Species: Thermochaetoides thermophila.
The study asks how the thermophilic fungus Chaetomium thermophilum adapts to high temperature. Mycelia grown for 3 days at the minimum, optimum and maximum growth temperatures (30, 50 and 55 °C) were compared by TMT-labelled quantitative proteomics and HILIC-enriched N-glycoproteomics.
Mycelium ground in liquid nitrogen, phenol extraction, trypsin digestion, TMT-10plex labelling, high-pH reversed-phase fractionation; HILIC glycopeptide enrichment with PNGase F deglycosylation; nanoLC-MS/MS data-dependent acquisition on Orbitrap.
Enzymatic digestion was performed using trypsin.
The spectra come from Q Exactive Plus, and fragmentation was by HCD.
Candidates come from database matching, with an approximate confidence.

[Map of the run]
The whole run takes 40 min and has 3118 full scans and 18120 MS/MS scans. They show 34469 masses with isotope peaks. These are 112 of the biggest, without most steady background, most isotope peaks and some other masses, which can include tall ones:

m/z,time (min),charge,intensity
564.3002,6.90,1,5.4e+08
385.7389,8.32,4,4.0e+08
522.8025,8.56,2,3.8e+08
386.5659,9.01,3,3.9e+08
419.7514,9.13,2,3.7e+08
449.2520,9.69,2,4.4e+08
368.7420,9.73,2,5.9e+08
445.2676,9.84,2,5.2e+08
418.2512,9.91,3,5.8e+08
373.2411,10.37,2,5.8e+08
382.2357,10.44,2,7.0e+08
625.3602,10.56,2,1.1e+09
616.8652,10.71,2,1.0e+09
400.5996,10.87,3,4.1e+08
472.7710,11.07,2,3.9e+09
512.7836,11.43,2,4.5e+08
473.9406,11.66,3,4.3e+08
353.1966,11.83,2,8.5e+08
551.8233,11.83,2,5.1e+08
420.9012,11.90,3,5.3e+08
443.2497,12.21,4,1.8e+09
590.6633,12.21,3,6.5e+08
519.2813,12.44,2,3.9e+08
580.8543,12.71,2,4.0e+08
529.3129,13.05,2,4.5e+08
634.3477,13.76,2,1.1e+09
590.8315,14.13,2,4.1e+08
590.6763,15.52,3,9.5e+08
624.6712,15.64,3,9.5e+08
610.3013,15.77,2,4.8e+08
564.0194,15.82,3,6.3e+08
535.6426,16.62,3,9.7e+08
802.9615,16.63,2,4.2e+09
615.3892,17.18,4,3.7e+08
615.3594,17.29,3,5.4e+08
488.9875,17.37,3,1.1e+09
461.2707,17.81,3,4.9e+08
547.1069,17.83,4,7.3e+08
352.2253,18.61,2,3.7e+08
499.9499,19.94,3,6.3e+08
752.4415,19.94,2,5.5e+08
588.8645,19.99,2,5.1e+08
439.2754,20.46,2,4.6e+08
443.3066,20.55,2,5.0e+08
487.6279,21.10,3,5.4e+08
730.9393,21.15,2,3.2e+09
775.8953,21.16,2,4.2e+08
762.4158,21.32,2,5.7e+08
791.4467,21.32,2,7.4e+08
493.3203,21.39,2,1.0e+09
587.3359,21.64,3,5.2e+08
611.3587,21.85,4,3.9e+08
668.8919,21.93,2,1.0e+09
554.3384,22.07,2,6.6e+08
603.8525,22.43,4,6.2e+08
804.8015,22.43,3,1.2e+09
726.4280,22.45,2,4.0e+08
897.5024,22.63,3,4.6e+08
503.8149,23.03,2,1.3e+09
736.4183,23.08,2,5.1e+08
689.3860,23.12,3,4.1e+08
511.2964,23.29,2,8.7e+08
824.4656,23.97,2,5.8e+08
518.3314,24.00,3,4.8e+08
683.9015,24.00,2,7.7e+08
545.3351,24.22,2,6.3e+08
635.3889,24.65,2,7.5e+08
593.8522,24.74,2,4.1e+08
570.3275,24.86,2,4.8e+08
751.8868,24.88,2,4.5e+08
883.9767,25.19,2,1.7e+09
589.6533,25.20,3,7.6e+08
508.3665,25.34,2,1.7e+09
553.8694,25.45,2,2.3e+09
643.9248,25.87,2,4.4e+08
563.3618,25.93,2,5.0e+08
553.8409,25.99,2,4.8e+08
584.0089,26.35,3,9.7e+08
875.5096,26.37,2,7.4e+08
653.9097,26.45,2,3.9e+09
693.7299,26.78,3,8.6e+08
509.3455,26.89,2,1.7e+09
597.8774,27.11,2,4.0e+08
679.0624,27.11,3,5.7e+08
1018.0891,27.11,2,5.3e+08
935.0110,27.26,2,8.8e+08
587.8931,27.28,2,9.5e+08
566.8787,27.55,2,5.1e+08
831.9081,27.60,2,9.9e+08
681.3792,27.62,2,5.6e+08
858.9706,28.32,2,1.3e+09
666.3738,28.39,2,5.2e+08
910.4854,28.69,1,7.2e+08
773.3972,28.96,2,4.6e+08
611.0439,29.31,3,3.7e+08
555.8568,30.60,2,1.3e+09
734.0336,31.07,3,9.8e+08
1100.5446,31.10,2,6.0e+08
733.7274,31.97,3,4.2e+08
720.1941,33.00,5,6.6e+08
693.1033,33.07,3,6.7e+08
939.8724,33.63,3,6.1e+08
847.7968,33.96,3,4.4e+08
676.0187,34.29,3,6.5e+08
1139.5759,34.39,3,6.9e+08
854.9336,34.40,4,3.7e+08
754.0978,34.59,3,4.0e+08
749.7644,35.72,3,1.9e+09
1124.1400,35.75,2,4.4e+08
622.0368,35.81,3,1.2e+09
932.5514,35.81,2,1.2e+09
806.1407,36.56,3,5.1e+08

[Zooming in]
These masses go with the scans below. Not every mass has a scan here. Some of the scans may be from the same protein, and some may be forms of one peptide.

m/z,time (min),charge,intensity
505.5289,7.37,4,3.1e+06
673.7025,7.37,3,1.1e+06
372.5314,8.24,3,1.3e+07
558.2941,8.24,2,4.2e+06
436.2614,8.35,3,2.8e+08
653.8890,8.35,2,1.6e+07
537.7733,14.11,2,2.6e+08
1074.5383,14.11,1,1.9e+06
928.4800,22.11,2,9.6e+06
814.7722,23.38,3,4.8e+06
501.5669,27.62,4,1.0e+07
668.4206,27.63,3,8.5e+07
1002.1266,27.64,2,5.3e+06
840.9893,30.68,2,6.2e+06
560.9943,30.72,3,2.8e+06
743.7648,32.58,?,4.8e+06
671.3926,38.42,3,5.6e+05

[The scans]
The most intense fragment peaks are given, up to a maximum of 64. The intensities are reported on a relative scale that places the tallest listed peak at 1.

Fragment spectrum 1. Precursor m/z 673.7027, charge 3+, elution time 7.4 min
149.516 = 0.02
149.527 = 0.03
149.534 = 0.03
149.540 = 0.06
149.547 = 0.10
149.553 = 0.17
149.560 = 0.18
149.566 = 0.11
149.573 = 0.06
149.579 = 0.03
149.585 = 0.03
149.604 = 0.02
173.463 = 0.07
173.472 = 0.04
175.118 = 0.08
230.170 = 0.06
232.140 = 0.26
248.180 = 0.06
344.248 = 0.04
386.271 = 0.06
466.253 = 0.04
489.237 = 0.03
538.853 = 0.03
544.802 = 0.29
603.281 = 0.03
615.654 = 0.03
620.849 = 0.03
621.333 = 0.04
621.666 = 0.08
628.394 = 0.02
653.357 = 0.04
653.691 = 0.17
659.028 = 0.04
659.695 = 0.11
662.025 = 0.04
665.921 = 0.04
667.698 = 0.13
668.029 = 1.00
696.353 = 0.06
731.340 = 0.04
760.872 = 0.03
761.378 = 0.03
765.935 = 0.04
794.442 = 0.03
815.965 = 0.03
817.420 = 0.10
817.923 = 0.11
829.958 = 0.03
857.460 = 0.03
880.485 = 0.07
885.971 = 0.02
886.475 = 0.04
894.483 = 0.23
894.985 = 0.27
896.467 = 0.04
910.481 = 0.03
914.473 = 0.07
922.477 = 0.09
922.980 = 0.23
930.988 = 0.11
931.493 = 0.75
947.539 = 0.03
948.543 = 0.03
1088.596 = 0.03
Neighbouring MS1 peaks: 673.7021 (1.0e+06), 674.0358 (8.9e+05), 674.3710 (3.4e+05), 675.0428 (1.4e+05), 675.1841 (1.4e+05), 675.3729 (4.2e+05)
Proposed peptides:
  [TMT6plex]-RIESTDK[TMT6plex]GANGAEGR (99%)
Protein: Putative heat shock protein (CTHT_0042100, G0SAF6, Chaetomium thermophilum)
Identified fragments: 175.12 = y1+, 230.17 = cleaved tag, 232.14 = y2+, 386.27 = b1+, 466.25 = b6++, 489.24 = y5+, 544.80 = y9++, 603.28 = y6+, 628.39 = b3+, 667.70 = prec-H2O+++, 668.03 = prec-NH3+++, 696.35 = y12++, 731.34 = y8+, 760.87 = y13++, 761.38 = y13++ iso1, 765.94 = b10++, 794.44 = b11++, 817.42 = y14++, 817.92 = y14++ iso1, 829.96 = b12++, 885.97 = b13-NH3++, 886.48 = b13-NH3++ iso1, 894.48 = b13++, 894.99 = b13++ iso1, 914.47 = b6-NH3+, 922.98 = b14++, 931.49 = b6+, 1088.60 = y9+

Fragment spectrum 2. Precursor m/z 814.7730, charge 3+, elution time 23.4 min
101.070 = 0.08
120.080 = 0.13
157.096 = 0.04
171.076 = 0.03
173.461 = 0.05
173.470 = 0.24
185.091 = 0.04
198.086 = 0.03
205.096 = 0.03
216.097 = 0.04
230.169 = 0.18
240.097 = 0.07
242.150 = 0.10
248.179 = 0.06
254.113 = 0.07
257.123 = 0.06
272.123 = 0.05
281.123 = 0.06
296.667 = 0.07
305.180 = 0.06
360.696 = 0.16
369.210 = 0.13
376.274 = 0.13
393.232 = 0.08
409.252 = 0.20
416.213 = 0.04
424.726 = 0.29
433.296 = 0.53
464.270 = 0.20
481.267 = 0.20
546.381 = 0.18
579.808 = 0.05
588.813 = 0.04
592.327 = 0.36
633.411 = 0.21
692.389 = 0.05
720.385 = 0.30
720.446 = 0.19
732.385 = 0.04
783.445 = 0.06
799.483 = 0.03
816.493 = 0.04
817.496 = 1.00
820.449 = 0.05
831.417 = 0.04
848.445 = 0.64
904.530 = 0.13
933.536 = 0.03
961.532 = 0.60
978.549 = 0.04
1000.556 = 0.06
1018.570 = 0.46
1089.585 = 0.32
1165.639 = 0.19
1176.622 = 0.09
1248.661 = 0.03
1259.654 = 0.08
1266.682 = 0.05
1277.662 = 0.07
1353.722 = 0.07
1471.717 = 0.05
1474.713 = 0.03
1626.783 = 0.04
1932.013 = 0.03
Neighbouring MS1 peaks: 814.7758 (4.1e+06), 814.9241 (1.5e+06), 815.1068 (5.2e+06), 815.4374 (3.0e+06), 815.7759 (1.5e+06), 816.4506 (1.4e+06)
Proposed peptides:
  [TMT6plex]-YAQQQLQSTFGGSPSSLGK[TMT6plex] (99%)
Protein: Putative heat shock protein (CTHT_0042100, G0SAF6, Chaetomium thermophilum)
Identified fragments: 101.07 = Q immonium, 120.08 = F immonium, 157.10 = internal SP-CO, 185.09 = internal SP, 198.09 = internal QS-H2O, 205.10 = internal FG, 216.10 = internal QS, 230.17 = cleaved tag, 242.15 = internal QL, 254.11 = internal SPS-H2O, 257.12 = internal QQ, 272.12 = internal SPS, 376.27 = y1+, 393.23 = b1+, 409.25 = y6++, 433.30 = y2+, 464.27 = b2+, 546.38 = y3+, 592.33 = b3+, 633.41 = y4+, 692.39 = a4+, 720.39 = b4+, 720.45 = y5+, 732.39 = y13-H2O++, 799.48 = y6-H2O+, 817.50 = y6+, 820.45 = a5+, 831.42 = b5-NH3+, 848.45 = b5+, 904.53 = y7+, 933.54 = a6+, 961.53 = b6+, 1000.56 = y9-H2O+, 1018.57 = y9+, 1089.59 = b7+, 1165.64 = y10+, 1176.62 = b8+, 1259.65 = b9-H2O+, 1266.68 = y11+, 1277.66 = b9+, 1353.72 = y12+

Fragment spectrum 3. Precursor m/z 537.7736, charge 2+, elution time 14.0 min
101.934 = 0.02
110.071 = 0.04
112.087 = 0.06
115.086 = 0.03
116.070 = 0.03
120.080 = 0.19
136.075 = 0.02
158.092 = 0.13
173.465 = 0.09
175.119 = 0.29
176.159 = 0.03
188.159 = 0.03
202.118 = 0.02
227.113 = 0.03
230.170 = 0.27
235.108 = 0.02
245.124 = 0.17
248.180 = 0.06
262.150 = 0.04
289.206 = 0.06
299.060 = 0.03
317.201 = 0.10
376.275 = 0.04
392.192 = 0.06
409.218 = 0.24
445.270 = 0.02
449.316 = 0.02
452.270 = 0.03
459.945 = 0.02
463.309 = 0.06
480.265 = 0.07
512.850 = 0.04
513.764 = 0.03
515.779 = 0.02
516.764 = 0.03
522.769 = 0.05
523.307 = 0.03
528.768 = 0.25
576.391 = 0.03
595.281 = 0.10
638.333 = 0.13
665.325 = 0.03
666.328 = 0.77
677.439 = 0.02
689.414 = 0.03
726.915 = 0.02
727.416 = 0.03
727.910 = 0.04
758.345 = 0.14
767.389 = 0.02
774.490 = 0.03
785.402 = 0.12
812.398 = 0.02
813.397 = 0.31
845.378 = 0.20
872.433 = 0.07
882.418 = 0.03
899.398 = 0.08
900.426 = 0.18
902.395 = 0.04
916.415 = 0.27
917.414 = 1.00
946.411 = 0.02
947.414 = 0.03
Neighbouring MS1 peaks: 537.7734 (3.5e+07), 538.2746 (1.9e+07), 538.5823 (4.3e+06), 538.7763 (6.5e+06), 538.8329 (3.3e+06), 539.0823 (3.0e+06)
Proposed peptides:
  [TMT6plex]-SYGEFSR (90%)
Protein: Putative heat shock protein (CTHT_0042100, G0SAF6, Chaetomium thermophilum)
Identified fragments: 112.09 = R-NH3 immonium, 120.08 = F immonium, 136.08 = Y immonium, 158.09 = y1-NH3+, 175.12 = y1+, 230.17 = cleaved tag, 235.11 = internal FS, 245.12 = y2-NH3+, 262.15 = y2+, 289.21 = a1+, 317.20 = b1+, 392.19 = y3-NH3+, 409.22 = y3+, 452.27 = a2+, 480.27 = b2+, 528.77 = prec-H2O++, 595.28 = y5+, 638.33 = a4+, 666.33 = b4+, 758.35 = y6+, 785.40 = a5+, 813.40 = b5+, 872.43 = a6+, 882.42 = b6-H2O+, 900.43 = b6+

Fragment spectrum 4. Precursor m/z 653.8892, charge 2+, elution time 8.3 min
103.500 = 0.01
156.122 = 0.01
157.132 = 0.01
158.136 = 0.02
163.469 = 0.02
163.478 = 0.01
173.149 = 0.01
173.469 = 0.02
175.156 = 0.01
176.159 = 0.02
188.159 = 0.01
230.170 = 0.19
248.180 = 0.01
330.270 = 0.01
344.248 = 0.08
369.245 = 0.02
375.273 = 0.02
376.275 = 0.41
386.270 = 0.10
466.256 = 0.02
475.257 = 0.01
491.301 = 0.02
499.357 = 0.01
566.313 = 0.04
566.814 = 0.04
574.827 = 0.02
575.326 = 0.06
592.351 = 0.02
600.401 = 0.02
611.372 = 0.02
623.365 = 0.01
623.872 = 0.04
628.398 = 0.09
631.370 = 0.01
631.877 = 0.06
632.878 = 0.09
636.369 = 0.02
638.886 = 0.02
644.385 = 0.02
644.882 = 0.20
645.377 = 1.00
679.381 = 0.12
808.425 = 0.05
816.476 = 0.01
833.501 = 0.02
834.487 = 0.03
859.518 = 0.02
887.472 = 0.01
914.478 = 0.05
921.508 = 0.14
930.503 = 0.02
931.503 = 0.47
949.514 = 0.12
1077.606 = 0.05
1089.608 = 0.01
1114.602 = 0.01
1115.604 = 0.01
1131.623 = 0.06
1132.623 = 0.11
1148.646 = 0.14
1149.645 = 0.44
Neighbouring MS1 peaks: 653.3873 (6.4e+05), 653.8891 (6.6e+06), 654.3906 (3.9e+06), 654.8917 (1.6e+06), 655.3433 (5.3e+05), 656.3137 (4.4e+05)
Against scan 1, the neutral mass is about 712.32 Da lighter. Recurring here: scan 1's b1+, b3+, b6+ and b6++. Moved by the same mass: scan 1's y9+ to 376.28 (y1+ here).
Proposed peptides:
  [TMT6plex]-RIESTDK[TMT6plex] (99%)
Protein: Putative heat shock protein (CTHT_0042100, G0SAF6, Chaetomium thermophilum)
Identified fragments: 230.17 = cleaved tag, 376.28 = y1+, 386.27 = b1+, 466.26 = b6++, 491.30 = y2+, 499.36 = b2+, 575.33 = y3-NH3+, 592.35 = y3+, 600.40 = a3+, 611.37 = b3-NH3+, 628.40 = b3+, 644.88 = prec-H2O++, 645.38 = prec-NH3++, 679.38 = y4+, 808.43 = y5+, 816.48 = b5+, 914.48 = b6-NH3+, 921.51 = y6+, 931.50 = b6+

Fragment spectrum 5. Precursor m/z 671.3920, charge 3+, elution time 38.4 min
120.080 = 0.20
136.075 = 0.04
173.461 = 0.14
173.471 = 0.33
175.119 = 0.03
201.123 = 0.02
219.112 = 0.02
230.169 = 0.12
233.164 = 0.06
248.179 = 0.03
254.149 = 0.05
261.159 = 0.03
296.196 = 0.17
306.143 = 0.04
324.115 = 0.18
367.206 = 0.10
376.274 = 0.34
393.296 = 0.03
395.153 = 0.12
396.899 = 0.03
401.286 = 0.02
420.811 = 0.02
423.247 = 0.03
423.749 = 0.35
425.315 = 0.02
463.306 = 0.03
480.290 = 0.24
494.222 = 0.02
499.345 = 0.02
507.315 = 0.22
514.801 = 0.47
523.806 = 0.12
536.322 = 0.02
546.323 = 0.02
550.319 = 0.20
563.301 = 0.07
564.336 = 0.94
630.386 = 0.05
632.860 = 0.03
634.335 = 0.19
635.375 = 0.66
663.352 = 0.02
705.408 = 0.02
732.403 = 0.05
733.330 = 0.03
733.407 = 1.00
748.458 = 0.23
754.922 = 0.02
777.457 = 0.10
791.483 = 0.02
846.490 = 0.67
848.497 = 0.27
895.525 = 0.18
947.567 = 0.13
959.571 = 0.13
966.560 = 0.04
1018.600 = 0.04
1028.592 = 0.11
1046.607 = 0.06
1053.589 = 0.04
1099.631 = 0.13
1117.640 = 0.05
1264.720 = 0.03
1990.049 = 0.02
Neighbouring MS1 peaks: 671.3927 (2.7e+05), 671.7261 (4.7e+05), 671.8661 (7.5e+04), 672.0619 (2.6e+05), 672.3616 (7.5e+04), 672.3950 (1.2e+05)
Proposed peptides:
  [TMT6plex]-AFDAVLLSAFLAGMK[TMT6plex] (99%)
Protein: DUF1748-domain-containing protein (CTHT_0017870, G0S2N5, Chaetomium thermophilum)
Identified fragments: 120.08 = F immonium, 201.12 = internal LS, 219.11 = internal AF, 230.17 = cleaved tag, 233.16 = internal FL-CO, 261.16 = internal FL, 306.14 = internal SAF, 376.27 = y1+, 507.32 = y2+, 546.32 = y3-H2O+, 563.30 = b3+, 564.34 = y3+, 634.34 = b4+, 635.38 = y4+, 705.41 = a5+, 733.41 = b5+, 748.46 = y5+, 846.49 = b6+, 895.53 = y6+, 959.57 = b7+, 966.56 = y7+, 1028.59 = b8-H2O+, 1046.61 = b8+, 1053.59 = y8+, 1099.63 = b9-H2O+, 1117.64 = b9+, 1264.72 = b10+

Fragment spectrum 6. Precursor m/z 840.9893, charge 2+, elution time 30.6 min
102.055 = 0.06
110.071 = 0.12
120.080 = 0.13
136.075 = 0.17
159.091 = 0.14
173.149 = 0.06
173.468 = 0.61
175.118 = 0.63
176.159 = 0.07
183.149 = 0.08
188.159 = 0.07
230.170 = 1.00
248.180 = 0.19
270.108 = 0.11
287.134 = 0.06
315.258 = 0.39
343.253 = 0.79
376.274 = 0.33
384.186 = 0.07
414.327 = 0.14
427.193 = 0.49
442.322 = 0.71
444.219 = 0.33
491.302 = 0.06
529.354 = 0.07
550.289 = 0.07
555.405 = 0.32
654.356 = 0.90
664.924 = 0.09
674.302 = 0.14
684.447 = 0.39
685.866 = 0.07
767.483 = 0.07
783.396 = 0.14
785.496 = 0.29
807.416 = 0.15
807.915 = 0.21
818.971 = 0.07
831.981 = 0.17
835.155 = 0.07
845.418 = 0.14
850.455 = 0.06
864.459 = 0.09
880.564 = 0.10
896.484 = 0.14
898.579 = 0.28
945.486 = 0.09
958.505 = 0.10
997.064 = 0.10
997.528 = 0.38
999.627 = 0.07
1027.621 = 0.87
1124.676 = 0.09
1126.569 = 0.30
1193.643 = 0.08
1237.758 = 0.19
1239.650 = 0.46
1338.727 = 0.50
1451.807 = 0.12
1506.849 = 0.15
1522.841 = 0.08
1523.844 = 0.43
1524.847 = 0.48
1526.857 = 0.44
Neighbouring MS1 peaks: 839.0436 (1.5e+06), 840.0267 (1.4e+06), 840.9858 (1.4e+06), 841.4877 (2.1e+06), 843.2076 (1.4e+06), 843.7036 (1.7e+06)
Proposed peptides:
  [TMT6plex]-LVLETLEPLPGDR (99%)
Protein: Prefoldin subunit 2 (CTHT_0053930, G0SBK7, Chaetomium thermophilum)
Identified fragments: 102.06 = E immonium, 175.12 = y1+, 230.17 = cleaved tag, 270.11 = internal PGD, 315.26 = a1+, 343.25 = b1+, 414.33 = a2+, 427.19 = y4-NH3+, 442.32 = b2+, 444.22 = y4+, 555.41 = b3+, 654.36 = y6+, 684.45 = b4+, 767.48 = b5-H2O+, 783.40 = y7+, 785.50 = b5+, 831.98 = prec-H2O++, 880.56 = b6-H2O+, 896.48 = y8+, 898.58 = b6+, 997.53 = y9+, 999.63 = a7+, 1027.62 = b7+, 1124.68 = b8+, 1126.57 = y10+, 1237.76 = b9+, 1239.65 = y11+, 1338.73 = y12+, 1506.85 = b12+

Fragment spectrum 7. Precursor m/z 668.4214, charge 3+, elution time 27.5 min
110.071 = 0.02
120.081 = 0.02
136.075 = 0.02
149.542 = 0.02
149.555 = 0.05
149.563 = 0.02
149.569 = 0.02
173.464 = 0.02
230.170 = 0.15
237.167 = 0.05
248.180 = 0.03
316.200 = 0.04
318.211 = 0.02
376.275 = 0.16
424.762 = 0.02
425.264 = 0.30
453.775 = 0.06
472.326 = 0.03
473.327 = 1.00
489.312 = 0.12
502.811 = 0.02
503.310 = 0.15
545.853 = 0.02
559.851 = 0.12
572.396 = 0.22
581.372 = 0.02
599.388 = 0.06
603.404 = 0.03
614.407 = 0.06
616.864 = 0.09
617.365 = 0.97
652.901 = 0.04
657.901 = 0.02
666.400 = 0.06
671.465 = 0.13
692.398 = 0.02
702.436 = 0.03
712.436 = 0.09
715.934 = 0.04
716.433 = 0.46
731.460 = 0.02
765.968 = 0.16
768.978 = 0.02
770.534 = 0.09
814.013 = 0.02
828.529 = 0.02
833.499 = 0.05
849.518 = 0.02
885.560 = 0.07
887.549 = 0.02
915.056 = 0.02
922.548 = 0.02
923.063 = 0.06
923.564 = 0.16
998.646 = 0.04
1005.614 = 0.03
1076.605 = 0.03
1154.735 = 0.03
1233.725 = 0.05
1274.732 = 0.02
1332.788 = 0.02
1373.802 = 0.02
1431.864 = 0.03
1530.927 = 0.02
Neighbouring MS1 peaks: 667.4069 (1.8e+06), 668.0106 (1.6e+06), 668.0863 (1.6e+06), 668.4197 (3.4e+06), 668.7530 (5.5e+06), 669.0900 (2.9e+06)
Proposed peptides:
  [TMT6plex]-FK[TMT6plex]N[Deamidated]GVLDVVVPK[TMT6plex] (99%)
Protein: Putative heat shock protein (CTHT_0042100, G0SAF6, Chaetomium thermophilum)
Identified fragments: 120.08 = F immonium, 230.17 = cleaved tag, 237.17 = y2++, 376.28 = y1+, 425.26 = b3++, 453.78 = b4++, 473.33 = y2+, 503.31 = b5++, 559.85 = b6++, 572.40 = y3+, 617.37 = b7++, 671.47 = y4+, 716.43 = b9++, 765.97 = b10++, 770.53 = y5+, 814.01 = y11++, 849.52 = b3+, 885.56 = y6+, 998.65 = y7+, 1005.61 = b5+, 1154.74 = y9+, 1233.73 = b7+, 1332.79 = b8+, 1431.86 = b9+, 1530.93 = b10+

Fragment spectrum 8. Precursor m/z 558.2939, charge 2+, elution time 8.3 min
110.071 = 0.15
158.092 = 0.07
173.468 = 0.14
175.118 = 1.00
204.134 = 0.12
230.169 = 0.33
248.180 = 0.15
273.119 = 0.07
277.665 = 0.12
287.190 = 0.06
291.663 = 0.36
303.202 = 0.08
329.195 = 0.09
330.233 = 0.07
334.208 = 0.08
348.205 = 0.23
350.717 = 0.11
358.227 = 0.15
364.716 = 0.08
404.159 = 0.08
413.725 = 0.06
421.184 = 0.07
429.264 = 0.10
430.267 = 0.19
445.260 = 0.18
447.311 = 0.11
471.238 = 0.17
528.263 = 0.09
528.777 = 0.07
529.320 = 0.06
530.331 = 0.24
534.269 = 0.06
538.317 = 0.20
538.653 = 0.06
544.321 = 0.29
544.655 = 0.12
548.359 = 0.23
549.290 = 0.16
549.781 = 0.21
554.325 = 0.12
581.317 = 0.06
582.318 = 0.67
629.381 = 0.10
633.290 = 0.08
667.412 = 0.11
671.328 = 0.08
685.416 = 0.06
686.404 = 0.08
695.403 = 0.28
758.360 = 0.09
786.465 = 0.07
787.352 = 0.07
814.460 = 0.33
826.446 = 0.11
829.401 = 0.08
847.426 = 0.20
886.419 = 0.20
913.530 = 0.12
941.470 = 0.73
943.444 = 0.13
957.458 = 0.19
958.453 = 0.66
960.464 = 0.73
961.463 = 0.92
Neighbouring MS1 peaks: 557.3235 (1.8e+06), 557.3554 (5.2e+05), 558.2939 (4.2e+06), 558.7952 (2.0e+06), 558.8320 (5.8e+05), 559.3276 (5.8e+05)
Proposed peptides:
  [TMT6plex]-GASHIMDR (99%)
Protein: Mitochondrial-processing peptidase subunit alpha (CTHT_0026780, G0S6M9, Chaetomium thermophilum)
Identified fragments: 110.07 = H immonium, 158.09 = y1-NH3+, 175.12 = y1+, 230.17 = cleaved tag, 273.12 = y2-NH3+, 287.19 = b1+, 291.66 = b4++, 330.23 = a2+, 348.21 = b5++, 358.23 = b2+, 404.16 = y3-NH3+, 413.73 = b6++, 421.18 = y3+, 445.26 = b3+, 471.24 = b7++, 534.27 = y4+, 549.29 = prec-H2O++, 549.78 = prec-NH3++, 554.33 = a4+, 582.32 = b4+, 667.41 = a5+, 671.33 = y5+, 695.40 = b5+, 758.36 = y6+, 826.45 = b6+, 829.40 = y7+, 941.47 = b7+

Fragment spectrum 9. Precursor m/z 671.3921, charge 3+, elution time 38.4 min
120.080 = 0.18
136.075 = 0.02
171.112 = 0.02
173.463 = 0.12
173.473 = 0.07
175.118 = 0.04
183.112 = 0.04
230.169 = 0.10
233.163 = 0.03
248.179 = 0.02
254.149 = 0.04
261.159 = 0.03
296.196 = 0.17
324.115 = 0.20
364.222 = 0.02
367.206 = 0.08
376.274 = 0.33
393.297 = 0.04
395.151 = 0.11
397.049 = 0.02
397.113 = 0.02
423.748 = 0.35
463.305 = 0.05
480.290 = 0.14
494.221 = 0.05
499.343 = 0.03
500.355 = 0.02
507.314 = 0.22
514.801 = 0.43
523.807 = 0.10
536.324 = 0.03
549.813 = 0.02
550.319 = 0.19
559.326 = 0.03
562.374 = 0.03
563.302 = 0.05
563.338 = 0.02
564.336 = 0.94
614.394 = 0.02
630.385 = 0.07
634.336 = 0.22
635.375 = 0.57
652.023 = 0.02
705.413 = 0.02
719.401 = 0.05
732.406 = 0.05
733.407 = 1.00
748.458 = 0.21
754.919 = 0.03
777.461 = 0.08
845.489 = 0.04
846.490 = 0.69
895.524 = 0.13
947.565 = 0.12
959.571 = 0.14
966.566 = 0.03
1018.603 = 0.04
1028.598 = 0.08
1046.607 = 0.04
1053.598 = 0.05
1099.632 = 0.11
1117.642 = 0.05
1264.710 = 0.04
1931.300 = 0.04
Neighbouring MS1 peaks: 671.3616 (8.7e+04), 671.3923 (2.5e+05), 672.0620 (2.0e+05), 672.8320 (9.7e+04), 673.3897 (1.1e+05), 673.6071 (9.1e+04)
The same precursor as scan 5 and at about the same time. The peaks in common include that scan's y1+, y2+, y3+, y4+, y5+, y6+, y7+ and y8+.
Proposed peptides:
  [TMT6plex]-AFDAVLLSAFLAGMK[TMT6plex] (99%)
Protein: DUF1748-domain-containing protein (CTHT_0017870, G0S2N5, Chaetomium thermophilum)
Identified fragments: 120.08 = F immonium, 171.11 = internal AV, 230.17 = cleaved tag, 233.16 = internal FL-CO, 261.16 = internal FL, 376.27 = y1+, 507.31 = y2+, 563.30 = b3+, 564.34 = y3+, 634.34 = b4+, 635.38 = y4+, 705.41 = a5+, 733.41 = b5+, 748.46 = y5+, 846.49 = b6+, 895.52 = y6+, 959.57 = b7+, 966.57 = y7+, 1028.60 = b8-H2O+, 1046.61 = b8+, 1053.60 = y8+, 1099.63 = b9-H2O+, 1117.64 = b9+, 1264.71 = b10+

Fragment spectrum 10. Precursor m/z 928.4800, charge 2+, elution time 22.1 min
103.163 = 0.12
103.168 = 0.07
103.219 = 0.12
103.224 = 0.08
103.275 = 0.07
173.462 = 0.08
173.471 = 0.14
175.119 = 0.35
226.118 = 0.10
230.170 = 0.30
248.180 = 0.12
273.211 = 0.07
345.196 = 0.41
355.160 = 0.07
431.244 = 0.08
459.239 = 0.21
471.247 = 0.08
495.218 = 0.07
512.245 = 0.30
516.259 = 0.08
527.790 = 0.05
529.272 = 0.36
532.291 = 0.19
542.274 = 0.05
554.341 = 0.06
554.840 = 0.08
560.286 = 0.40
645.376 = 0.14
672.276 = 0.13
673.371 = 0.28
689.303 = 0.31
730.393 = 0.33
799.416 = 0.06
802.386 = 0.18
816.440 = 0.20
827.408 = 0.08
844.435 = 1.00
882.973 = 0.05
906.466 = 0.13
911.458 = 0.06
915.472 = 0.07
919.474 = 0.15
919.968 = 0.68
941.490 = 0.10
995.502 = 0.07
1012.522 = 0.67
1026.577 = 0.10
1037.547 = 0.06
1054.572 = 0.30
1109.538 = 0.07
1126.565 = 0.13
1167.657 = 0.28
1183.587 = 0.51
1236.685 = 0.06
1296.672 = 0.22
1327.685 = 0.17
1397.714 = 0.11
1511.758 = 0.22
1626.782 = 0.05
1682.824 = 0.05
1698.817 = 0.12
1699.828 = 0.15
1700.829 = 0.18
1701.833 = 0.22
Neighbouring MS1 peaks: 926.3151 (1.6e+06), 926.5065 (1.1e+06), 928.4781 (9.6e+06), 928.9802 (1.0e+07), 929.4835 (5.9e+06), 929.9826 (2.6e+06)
Proposed peptides:
  [TMT6plex]-DNTLGNPLLC[Carbamidomethyl]PQER (99%)
Protein: Mitochondrial-processing peptidase subunit alpha (CTHT_0026780, G0S6M9, Chaetomium thermophilum)
Identified fragments: 175.12 = y1+, 226.12 = internal PQ, 230.17 = cleaved tag, 345.20 = b1+, 355.16 = internal PQE, 431.24 = a2+, 459.24 = b2+, 512.25 = y4-NH3+, 529.27 = y4+, 532.29 = a3+, 542.27 = b3-H2O+, 560.29 = b3+, 645.38 = a4+, 672.28 = y5-NH3+, 673.37 = b4+, 689.30 = y5+, 730.39 = b5+, 802.39 = y6+, 816.44 = a6+, 827.41 = b6-NH3+, 844.44 = b6+, 915.47 = y7+, 919.47 = prec-H2O++, 919.97 = prec-NH3++, 941.49 = b7+, 995.50 = y8-NH3+, 1012.52 = y8+, 1026.58 = a8+, 1037.55 = b8-NH3+, 1054.57 = b8+, 1109.54 = y9-NH3+, 1126.57 = y9+, 1167.66 = b9+, 1183.59 = y10+, 1296.67 = y11+, 1327.69 = b10+, 1397.71 = y12+, 1511.76 = y13+

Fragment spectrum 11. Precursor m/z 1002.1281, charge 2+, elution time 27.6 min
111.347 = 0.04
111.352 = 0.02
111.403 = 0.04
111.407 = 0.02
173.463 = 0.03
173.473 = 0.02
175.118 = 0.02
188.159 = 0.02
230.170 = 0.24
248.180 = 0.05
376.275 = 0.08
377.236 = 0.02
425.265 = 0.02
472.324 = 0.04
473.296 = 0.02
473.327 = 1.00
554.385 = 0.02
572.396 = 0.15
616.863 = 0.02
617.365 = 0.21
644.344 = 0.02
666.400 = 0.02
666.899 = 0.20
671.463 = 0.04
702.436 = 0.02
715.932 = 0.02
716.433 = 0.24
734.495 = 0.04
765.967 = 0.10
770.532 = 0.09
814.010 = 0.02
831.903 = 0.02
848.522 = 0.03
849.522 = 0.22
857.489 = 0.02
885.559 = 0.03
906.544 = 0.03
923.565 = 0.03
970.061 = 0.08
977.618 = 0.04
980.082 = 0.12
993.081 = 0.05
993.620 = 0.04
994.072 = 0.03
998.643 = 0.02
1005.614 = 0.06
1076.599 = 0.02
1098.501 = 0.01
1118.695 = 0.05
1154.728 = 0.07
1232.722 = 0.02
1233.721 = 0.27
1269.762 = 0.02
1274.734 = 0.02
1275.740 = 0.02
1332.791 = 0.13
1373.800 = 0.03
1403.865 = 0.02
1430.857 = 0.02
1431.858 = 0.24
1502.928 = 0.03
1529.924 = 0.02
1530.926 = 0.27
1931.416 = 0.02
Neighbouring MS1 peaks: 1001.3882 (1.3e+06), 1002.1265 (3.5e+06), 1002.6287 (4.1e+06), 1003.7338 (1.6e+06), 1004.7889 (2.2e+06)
Same neutral mass as scan 7, in a different charge state and at about the same time. Shared peaks include that scan's y2+, y3+, y4+, y5+, y6+, y7+, y9+ and y11++.
Proposed peptides:
  [TMT6plex]-FK[TMT6plex]N[Deamidated]GVLDVVVPK[TMT6plex] (99%)
Protein: Putative heat shock protein (CTHT_0042100, G0SAF6, Chaetomium thermophilum)
Identified fragments: 230.17 = cleaved tag, 376.28 = y1+, 377.24 = b1+, 473.33 = y2+, 554.39 = y3-H2O+, 572.40 = y3+, 617.37 = b7++, 666.90 = b8++, 671.46 = y4+, 716.43 = b9++, 734.50 = b2+, 765.97 = b10++, 770.53 = y5+, 814.01 = y11++, 849.52 = b3+, 885.56 = y6+, 906.54 = b4+, 977.62 = a5+, 993.62 = prec-NH3++, 998.64 = y7+, 1005.61 = b5+, 1118.70 = b6+, 1154.73 = y9+, 1233.72 = b7+, 1269.76 = y10+, 1332.79 = b8+, 1403.87 = a9+, 1431.86 = b9+, 1502.93 = a10+, 1530.93 = b10+

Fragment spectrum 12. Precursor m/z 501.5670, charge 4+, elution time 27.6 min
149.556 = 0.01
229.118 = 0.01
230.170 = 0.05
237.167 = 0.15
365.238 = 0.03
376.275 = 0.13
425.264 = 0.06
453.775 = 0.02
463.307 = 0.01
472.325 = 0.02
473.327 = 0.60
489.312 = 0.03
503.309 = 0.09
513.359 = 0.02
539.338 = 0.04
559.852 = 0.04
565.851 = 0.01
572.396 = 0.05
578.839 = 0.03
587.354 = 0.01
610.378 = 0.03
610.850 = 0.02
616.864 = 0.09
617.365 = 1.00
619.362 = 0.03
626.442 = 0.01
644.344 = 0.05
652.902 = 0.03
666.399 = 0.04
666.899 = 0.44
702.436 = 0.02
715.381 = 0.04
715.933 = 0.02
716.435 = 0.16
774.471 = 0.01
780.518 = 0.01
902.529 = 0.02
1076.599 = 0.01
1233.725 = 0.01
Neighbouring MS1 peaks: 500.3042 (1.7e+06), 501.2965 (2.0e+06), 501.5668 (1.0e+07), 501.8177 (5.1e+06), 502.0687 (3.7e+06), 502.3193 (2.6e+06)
Same neutral mass as scan 11, in a different charge state and at about the same time. Shared peaks include scan 11's b7+, b7++, b8++, b9++, y1+, y2+ and y3+.
Proposed peptides:
  [TMT6plex]-FK[TMT6plex]N[Deamidated]GVLDVVVPK[TMT6plex] (98%)
Protein: Putative heat shock protein (CTHT_0042100, G0SAF6, Chaetomium thermophilum)
Identified fragments: 229.12 = internal LD, 230.17 = cleaved tag, 237.17 = y2++, 376.28 = y1+, 425.26 = b3++, 453.78 = b4++, 473.33 = y2+, 503.31 = b5++, 559.85 = b6++, 572.40 = y3+, 617.37 = b7++, 666.90 = b8++, 716.44 = b9++, 1233.73 = b7+

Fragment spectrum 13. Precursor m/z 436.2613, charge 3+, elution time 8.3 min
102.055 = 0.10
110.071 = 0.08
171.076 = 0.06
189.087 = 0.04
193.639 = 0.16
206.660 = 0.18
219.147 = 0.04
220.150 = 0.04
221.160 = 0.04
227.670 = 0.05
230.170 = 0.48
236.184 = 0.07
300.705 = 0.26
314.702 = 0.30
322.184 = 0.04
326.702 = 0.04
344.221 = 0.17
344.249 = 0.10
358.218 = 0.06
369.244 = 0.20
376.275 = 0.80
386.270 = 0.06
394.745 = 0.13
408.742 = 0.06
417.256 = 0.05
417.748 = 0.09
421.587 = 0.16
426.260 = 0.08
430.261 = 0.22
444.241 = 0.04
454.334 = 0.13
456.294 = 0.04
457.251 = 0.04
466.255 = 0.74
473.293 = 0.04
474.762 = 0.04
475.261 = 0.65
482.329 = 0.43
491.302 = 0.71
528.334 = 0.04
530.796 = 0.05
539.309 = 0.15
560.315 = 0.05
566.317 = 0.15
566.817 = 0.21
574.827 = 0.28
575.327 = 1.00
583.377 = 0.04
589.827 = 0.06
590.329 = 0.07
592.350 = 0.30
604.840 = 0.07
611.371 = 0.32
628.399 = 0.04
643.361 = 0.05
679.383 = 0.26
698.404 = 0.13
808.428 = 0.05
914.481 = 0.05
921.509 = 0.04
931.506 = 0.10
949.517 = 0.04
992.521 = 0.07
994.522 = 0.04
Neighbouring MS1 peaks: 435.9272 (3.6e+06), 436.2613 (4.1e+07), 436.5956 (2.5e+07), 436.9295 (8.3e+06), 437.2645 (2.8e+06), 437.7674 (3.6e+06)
The same neutral mass as scan 4, in a different charge state and at about the same time. Recurring here: that scan's b6+, b6++, y1+, y2+, y3+, y4+, y5+ and y6+.
Proposed peptides:
  [TMT6plex]-RIESTDK[TMT6plex] (99%)
Protein: Putative heat shock protein (CTHT_0042100, G0SAF6, Chaetomium thermophilum)
Identified fragments: 102.06 = E immonium, 171.08 = internal ST-H2O, 189.09 = internal ST, 193.64 = b1++, 230.17 = cleaved tag, 314.70 = b3++, 358.22 = b4++, 376.28 = y1+, 386.27 = b1+, 408.74 = b5++, 430.26 = prec-H2O+++, 457.25 = b6-H2O++, 466.26 = b6++, 473.29 = y2-H2O+, 482.33 = b2-NH3+, 491.30 = y2+, 575.33 = y3-NH3+, 592.35 = y3+, 611.37 = b3-NH3+, 628.40 = b3+, 679.38 = y4+, 698.40 = b4-NH3+, 808.43 = y5+, 914.48 = b6-NH3+, 921.51 = y6+, 931.51 = b6+

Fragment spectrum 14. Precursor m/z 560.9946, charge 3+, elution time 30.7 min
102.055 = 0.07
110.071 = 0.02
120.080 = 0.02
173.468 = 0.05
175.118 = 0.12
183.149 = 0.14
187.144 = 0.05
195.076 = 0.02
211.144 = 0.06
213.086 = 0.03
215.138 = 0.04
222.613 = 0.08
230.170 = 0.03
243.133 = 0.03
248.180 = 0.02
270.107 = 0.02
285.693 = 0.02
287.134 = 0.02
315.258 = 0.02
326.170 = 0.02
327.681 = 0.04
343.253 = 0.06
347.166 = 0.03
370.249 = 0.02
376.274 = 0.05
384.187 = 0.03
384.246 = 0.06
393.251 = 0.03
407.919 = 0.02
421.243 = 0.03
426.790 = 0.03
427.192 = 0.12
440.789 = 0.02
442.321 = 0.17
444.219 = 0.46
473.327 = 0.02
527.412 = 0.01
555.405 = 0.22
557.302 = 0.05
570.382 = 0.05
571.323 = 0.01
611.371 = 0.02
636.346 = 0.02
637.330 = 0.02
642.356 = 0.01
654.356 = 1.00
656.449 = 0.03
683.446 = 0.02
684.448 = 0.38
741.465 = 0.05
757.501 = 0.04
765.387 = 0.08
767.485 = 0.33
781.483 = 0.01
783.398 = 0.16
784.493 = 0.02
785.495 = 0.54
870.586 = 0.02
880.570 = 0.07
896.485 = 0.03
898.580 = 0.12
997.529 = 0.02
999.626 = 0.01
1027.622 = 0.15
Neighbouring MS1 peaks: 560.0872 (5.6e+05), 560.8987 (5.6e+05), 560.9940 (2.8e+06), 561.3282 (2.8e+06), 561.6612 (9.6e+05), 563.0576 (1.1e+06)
Same neutral mass as scan 6, in a different charge state and at about the same time. The peaks in common include scan 6's b6+, b7+, y1+, y4+, y6+, y7+, y8+ and y9+.
Proposed peptides:
  [TMT6plex]-LVLETLEPLPGDR (99%)
Protein: Prefoldin subunit 2 (CTHT_0053930, G0SBK7, Chaetomium thermophilum)
Identified fragments: 102.06 = E immonium, 175.12 = y1+, 183.15 = internal PL-CO, 187.14 = internal TL-CO, 211.14 = internal PL, 215.14 = internal TL, 222.61 = y4++, 230.17 = cleaved tag, 243.13 = internal LE, 270.11 = internal PGD, 315.26 = a1+, 327.68 = y6++, 343.25 = b1+, 347.17 = y3+, 427.19 = y4-NH3+, 442.32 = b2+, 444.22 = y4+, 527.41 = a3+, 555.41 = b3+, 557.30 = y5+, 636.35 = y6-H2O+, 637.33 = y6-NH3+, 654.36 = y6+, 656.45 = a4+, 684.45 = b4+, 757.50 = a5+, 765.39 = y7-H2O+, 767.49 = b5-H2O+, 783.40 = y7+, 785.50 = b5+, 870.59 = a6+, 880.57 = b6-H2O+, 896.49 = y8+, 898.58 = b6+, 997.53 = y9+, 999.63 = a7+, 1027.62 = b7+

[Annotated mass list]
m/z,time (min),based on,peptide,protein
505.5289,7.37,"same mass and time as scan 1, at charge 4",[TMT6plex]-RIESTDK[TMT6plex]GANGAEGR,Putative heat shock protein (G0SAF6)
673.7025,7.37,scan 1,[TMT6plex]-RIESTDK[TMT6plex]GANGAEGR,Putative heat shock protein (G0SAF6)
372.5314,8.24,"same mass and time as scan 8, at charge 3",[TMT6plex]-GASHIMDR,Mitochondrial-processing peptidase subunit alpha (G0S6M9)
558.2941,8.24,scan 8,[TMT6plex]-GASHIMDR,Mitochondrial-processing peptidase subunit alpha (G0S6M9)
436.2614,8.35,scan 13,[TMT6plex]-RIESTDK[TMT6plex],Putative heat shock protein (G0SAF6)
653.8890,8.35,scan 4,[TMT6plex]-RIESTDK[TMT6plex],Putative heat shock protein (G0SAF6)
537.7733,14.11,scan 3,[TMT6plex]-SYGEFSR,Putative heat shock protein (G0SAF6)
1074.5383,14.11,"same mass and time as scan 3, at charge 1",[TMT6plex]-SYGEFSR,Putative heat shock protein (G0SAF6)
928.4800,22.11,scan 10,[TMT6plex]-DNTLGNPLLC[Carbamidomethyl]PQER,Mitochondrial-processing peptidase subunit alpha (G0S6M9)
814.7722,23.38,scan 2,[TMT6plex]-YAQQQLQSTFGGSPSSLGK[TMT6plex],Putative heat shock protein (G0SAF6)
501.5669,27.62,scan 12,[TMT6plex]-FK[TMT6plex]N[Deamidated]GVLDVVVPK[TMT6plex],Putative heat shock protein (G0SAF6)
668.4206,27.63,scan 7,[TMT6plex]-FK[TMT6plex]N[Deamidated]GVLDVVVPK[TMT6plex],Putative heat shock protein (G0SAF6)
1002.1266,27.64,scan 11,[TMT6plex]-FK[TMT6plex]N[Deamidated]GVLDVVVPK[TMT6plex],Putative heat shock protein (G0SAF6)
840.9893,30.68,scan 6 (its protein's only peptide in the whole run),[TMT6plex]-LVLETLEPLPGDR,Prefoldin subunit 2 (G0SBK7) (rests on one peptide)
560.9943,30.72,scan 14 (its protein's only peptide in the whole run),[TMT6plex]-LVLETLEPLPGDR,Prefoldin subunit 2 (G0SBK7) (rests on one peptide)
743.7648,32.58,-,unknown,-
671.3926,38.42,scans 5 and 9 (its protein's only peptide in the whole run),[TMT6plex]-AFDAVLLSAFLAGMK[TMT6plex],DUF1748-domain-containing protein (G0S2N5) (rests on one peptide)

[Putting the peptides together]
- Scans 1, 2, 3, 4, 7, 11, 12 and 13: 5 peptides of Putative heat shock protein (CTHT_0042100, G0SAF6, Chaetomium thermophilum). These scans cover residues 38-56, 119-133, 148-154 and 171-182 of its 196 residues.
- Scans 8 and 10: 2 peptides of Mitochondrial-processing peptidase subunit alpha (CTHT_0026780, G0S6M9, Chaetomium thermophilum). These scans cover residues 87-94 and 193-206 of its 568 residues.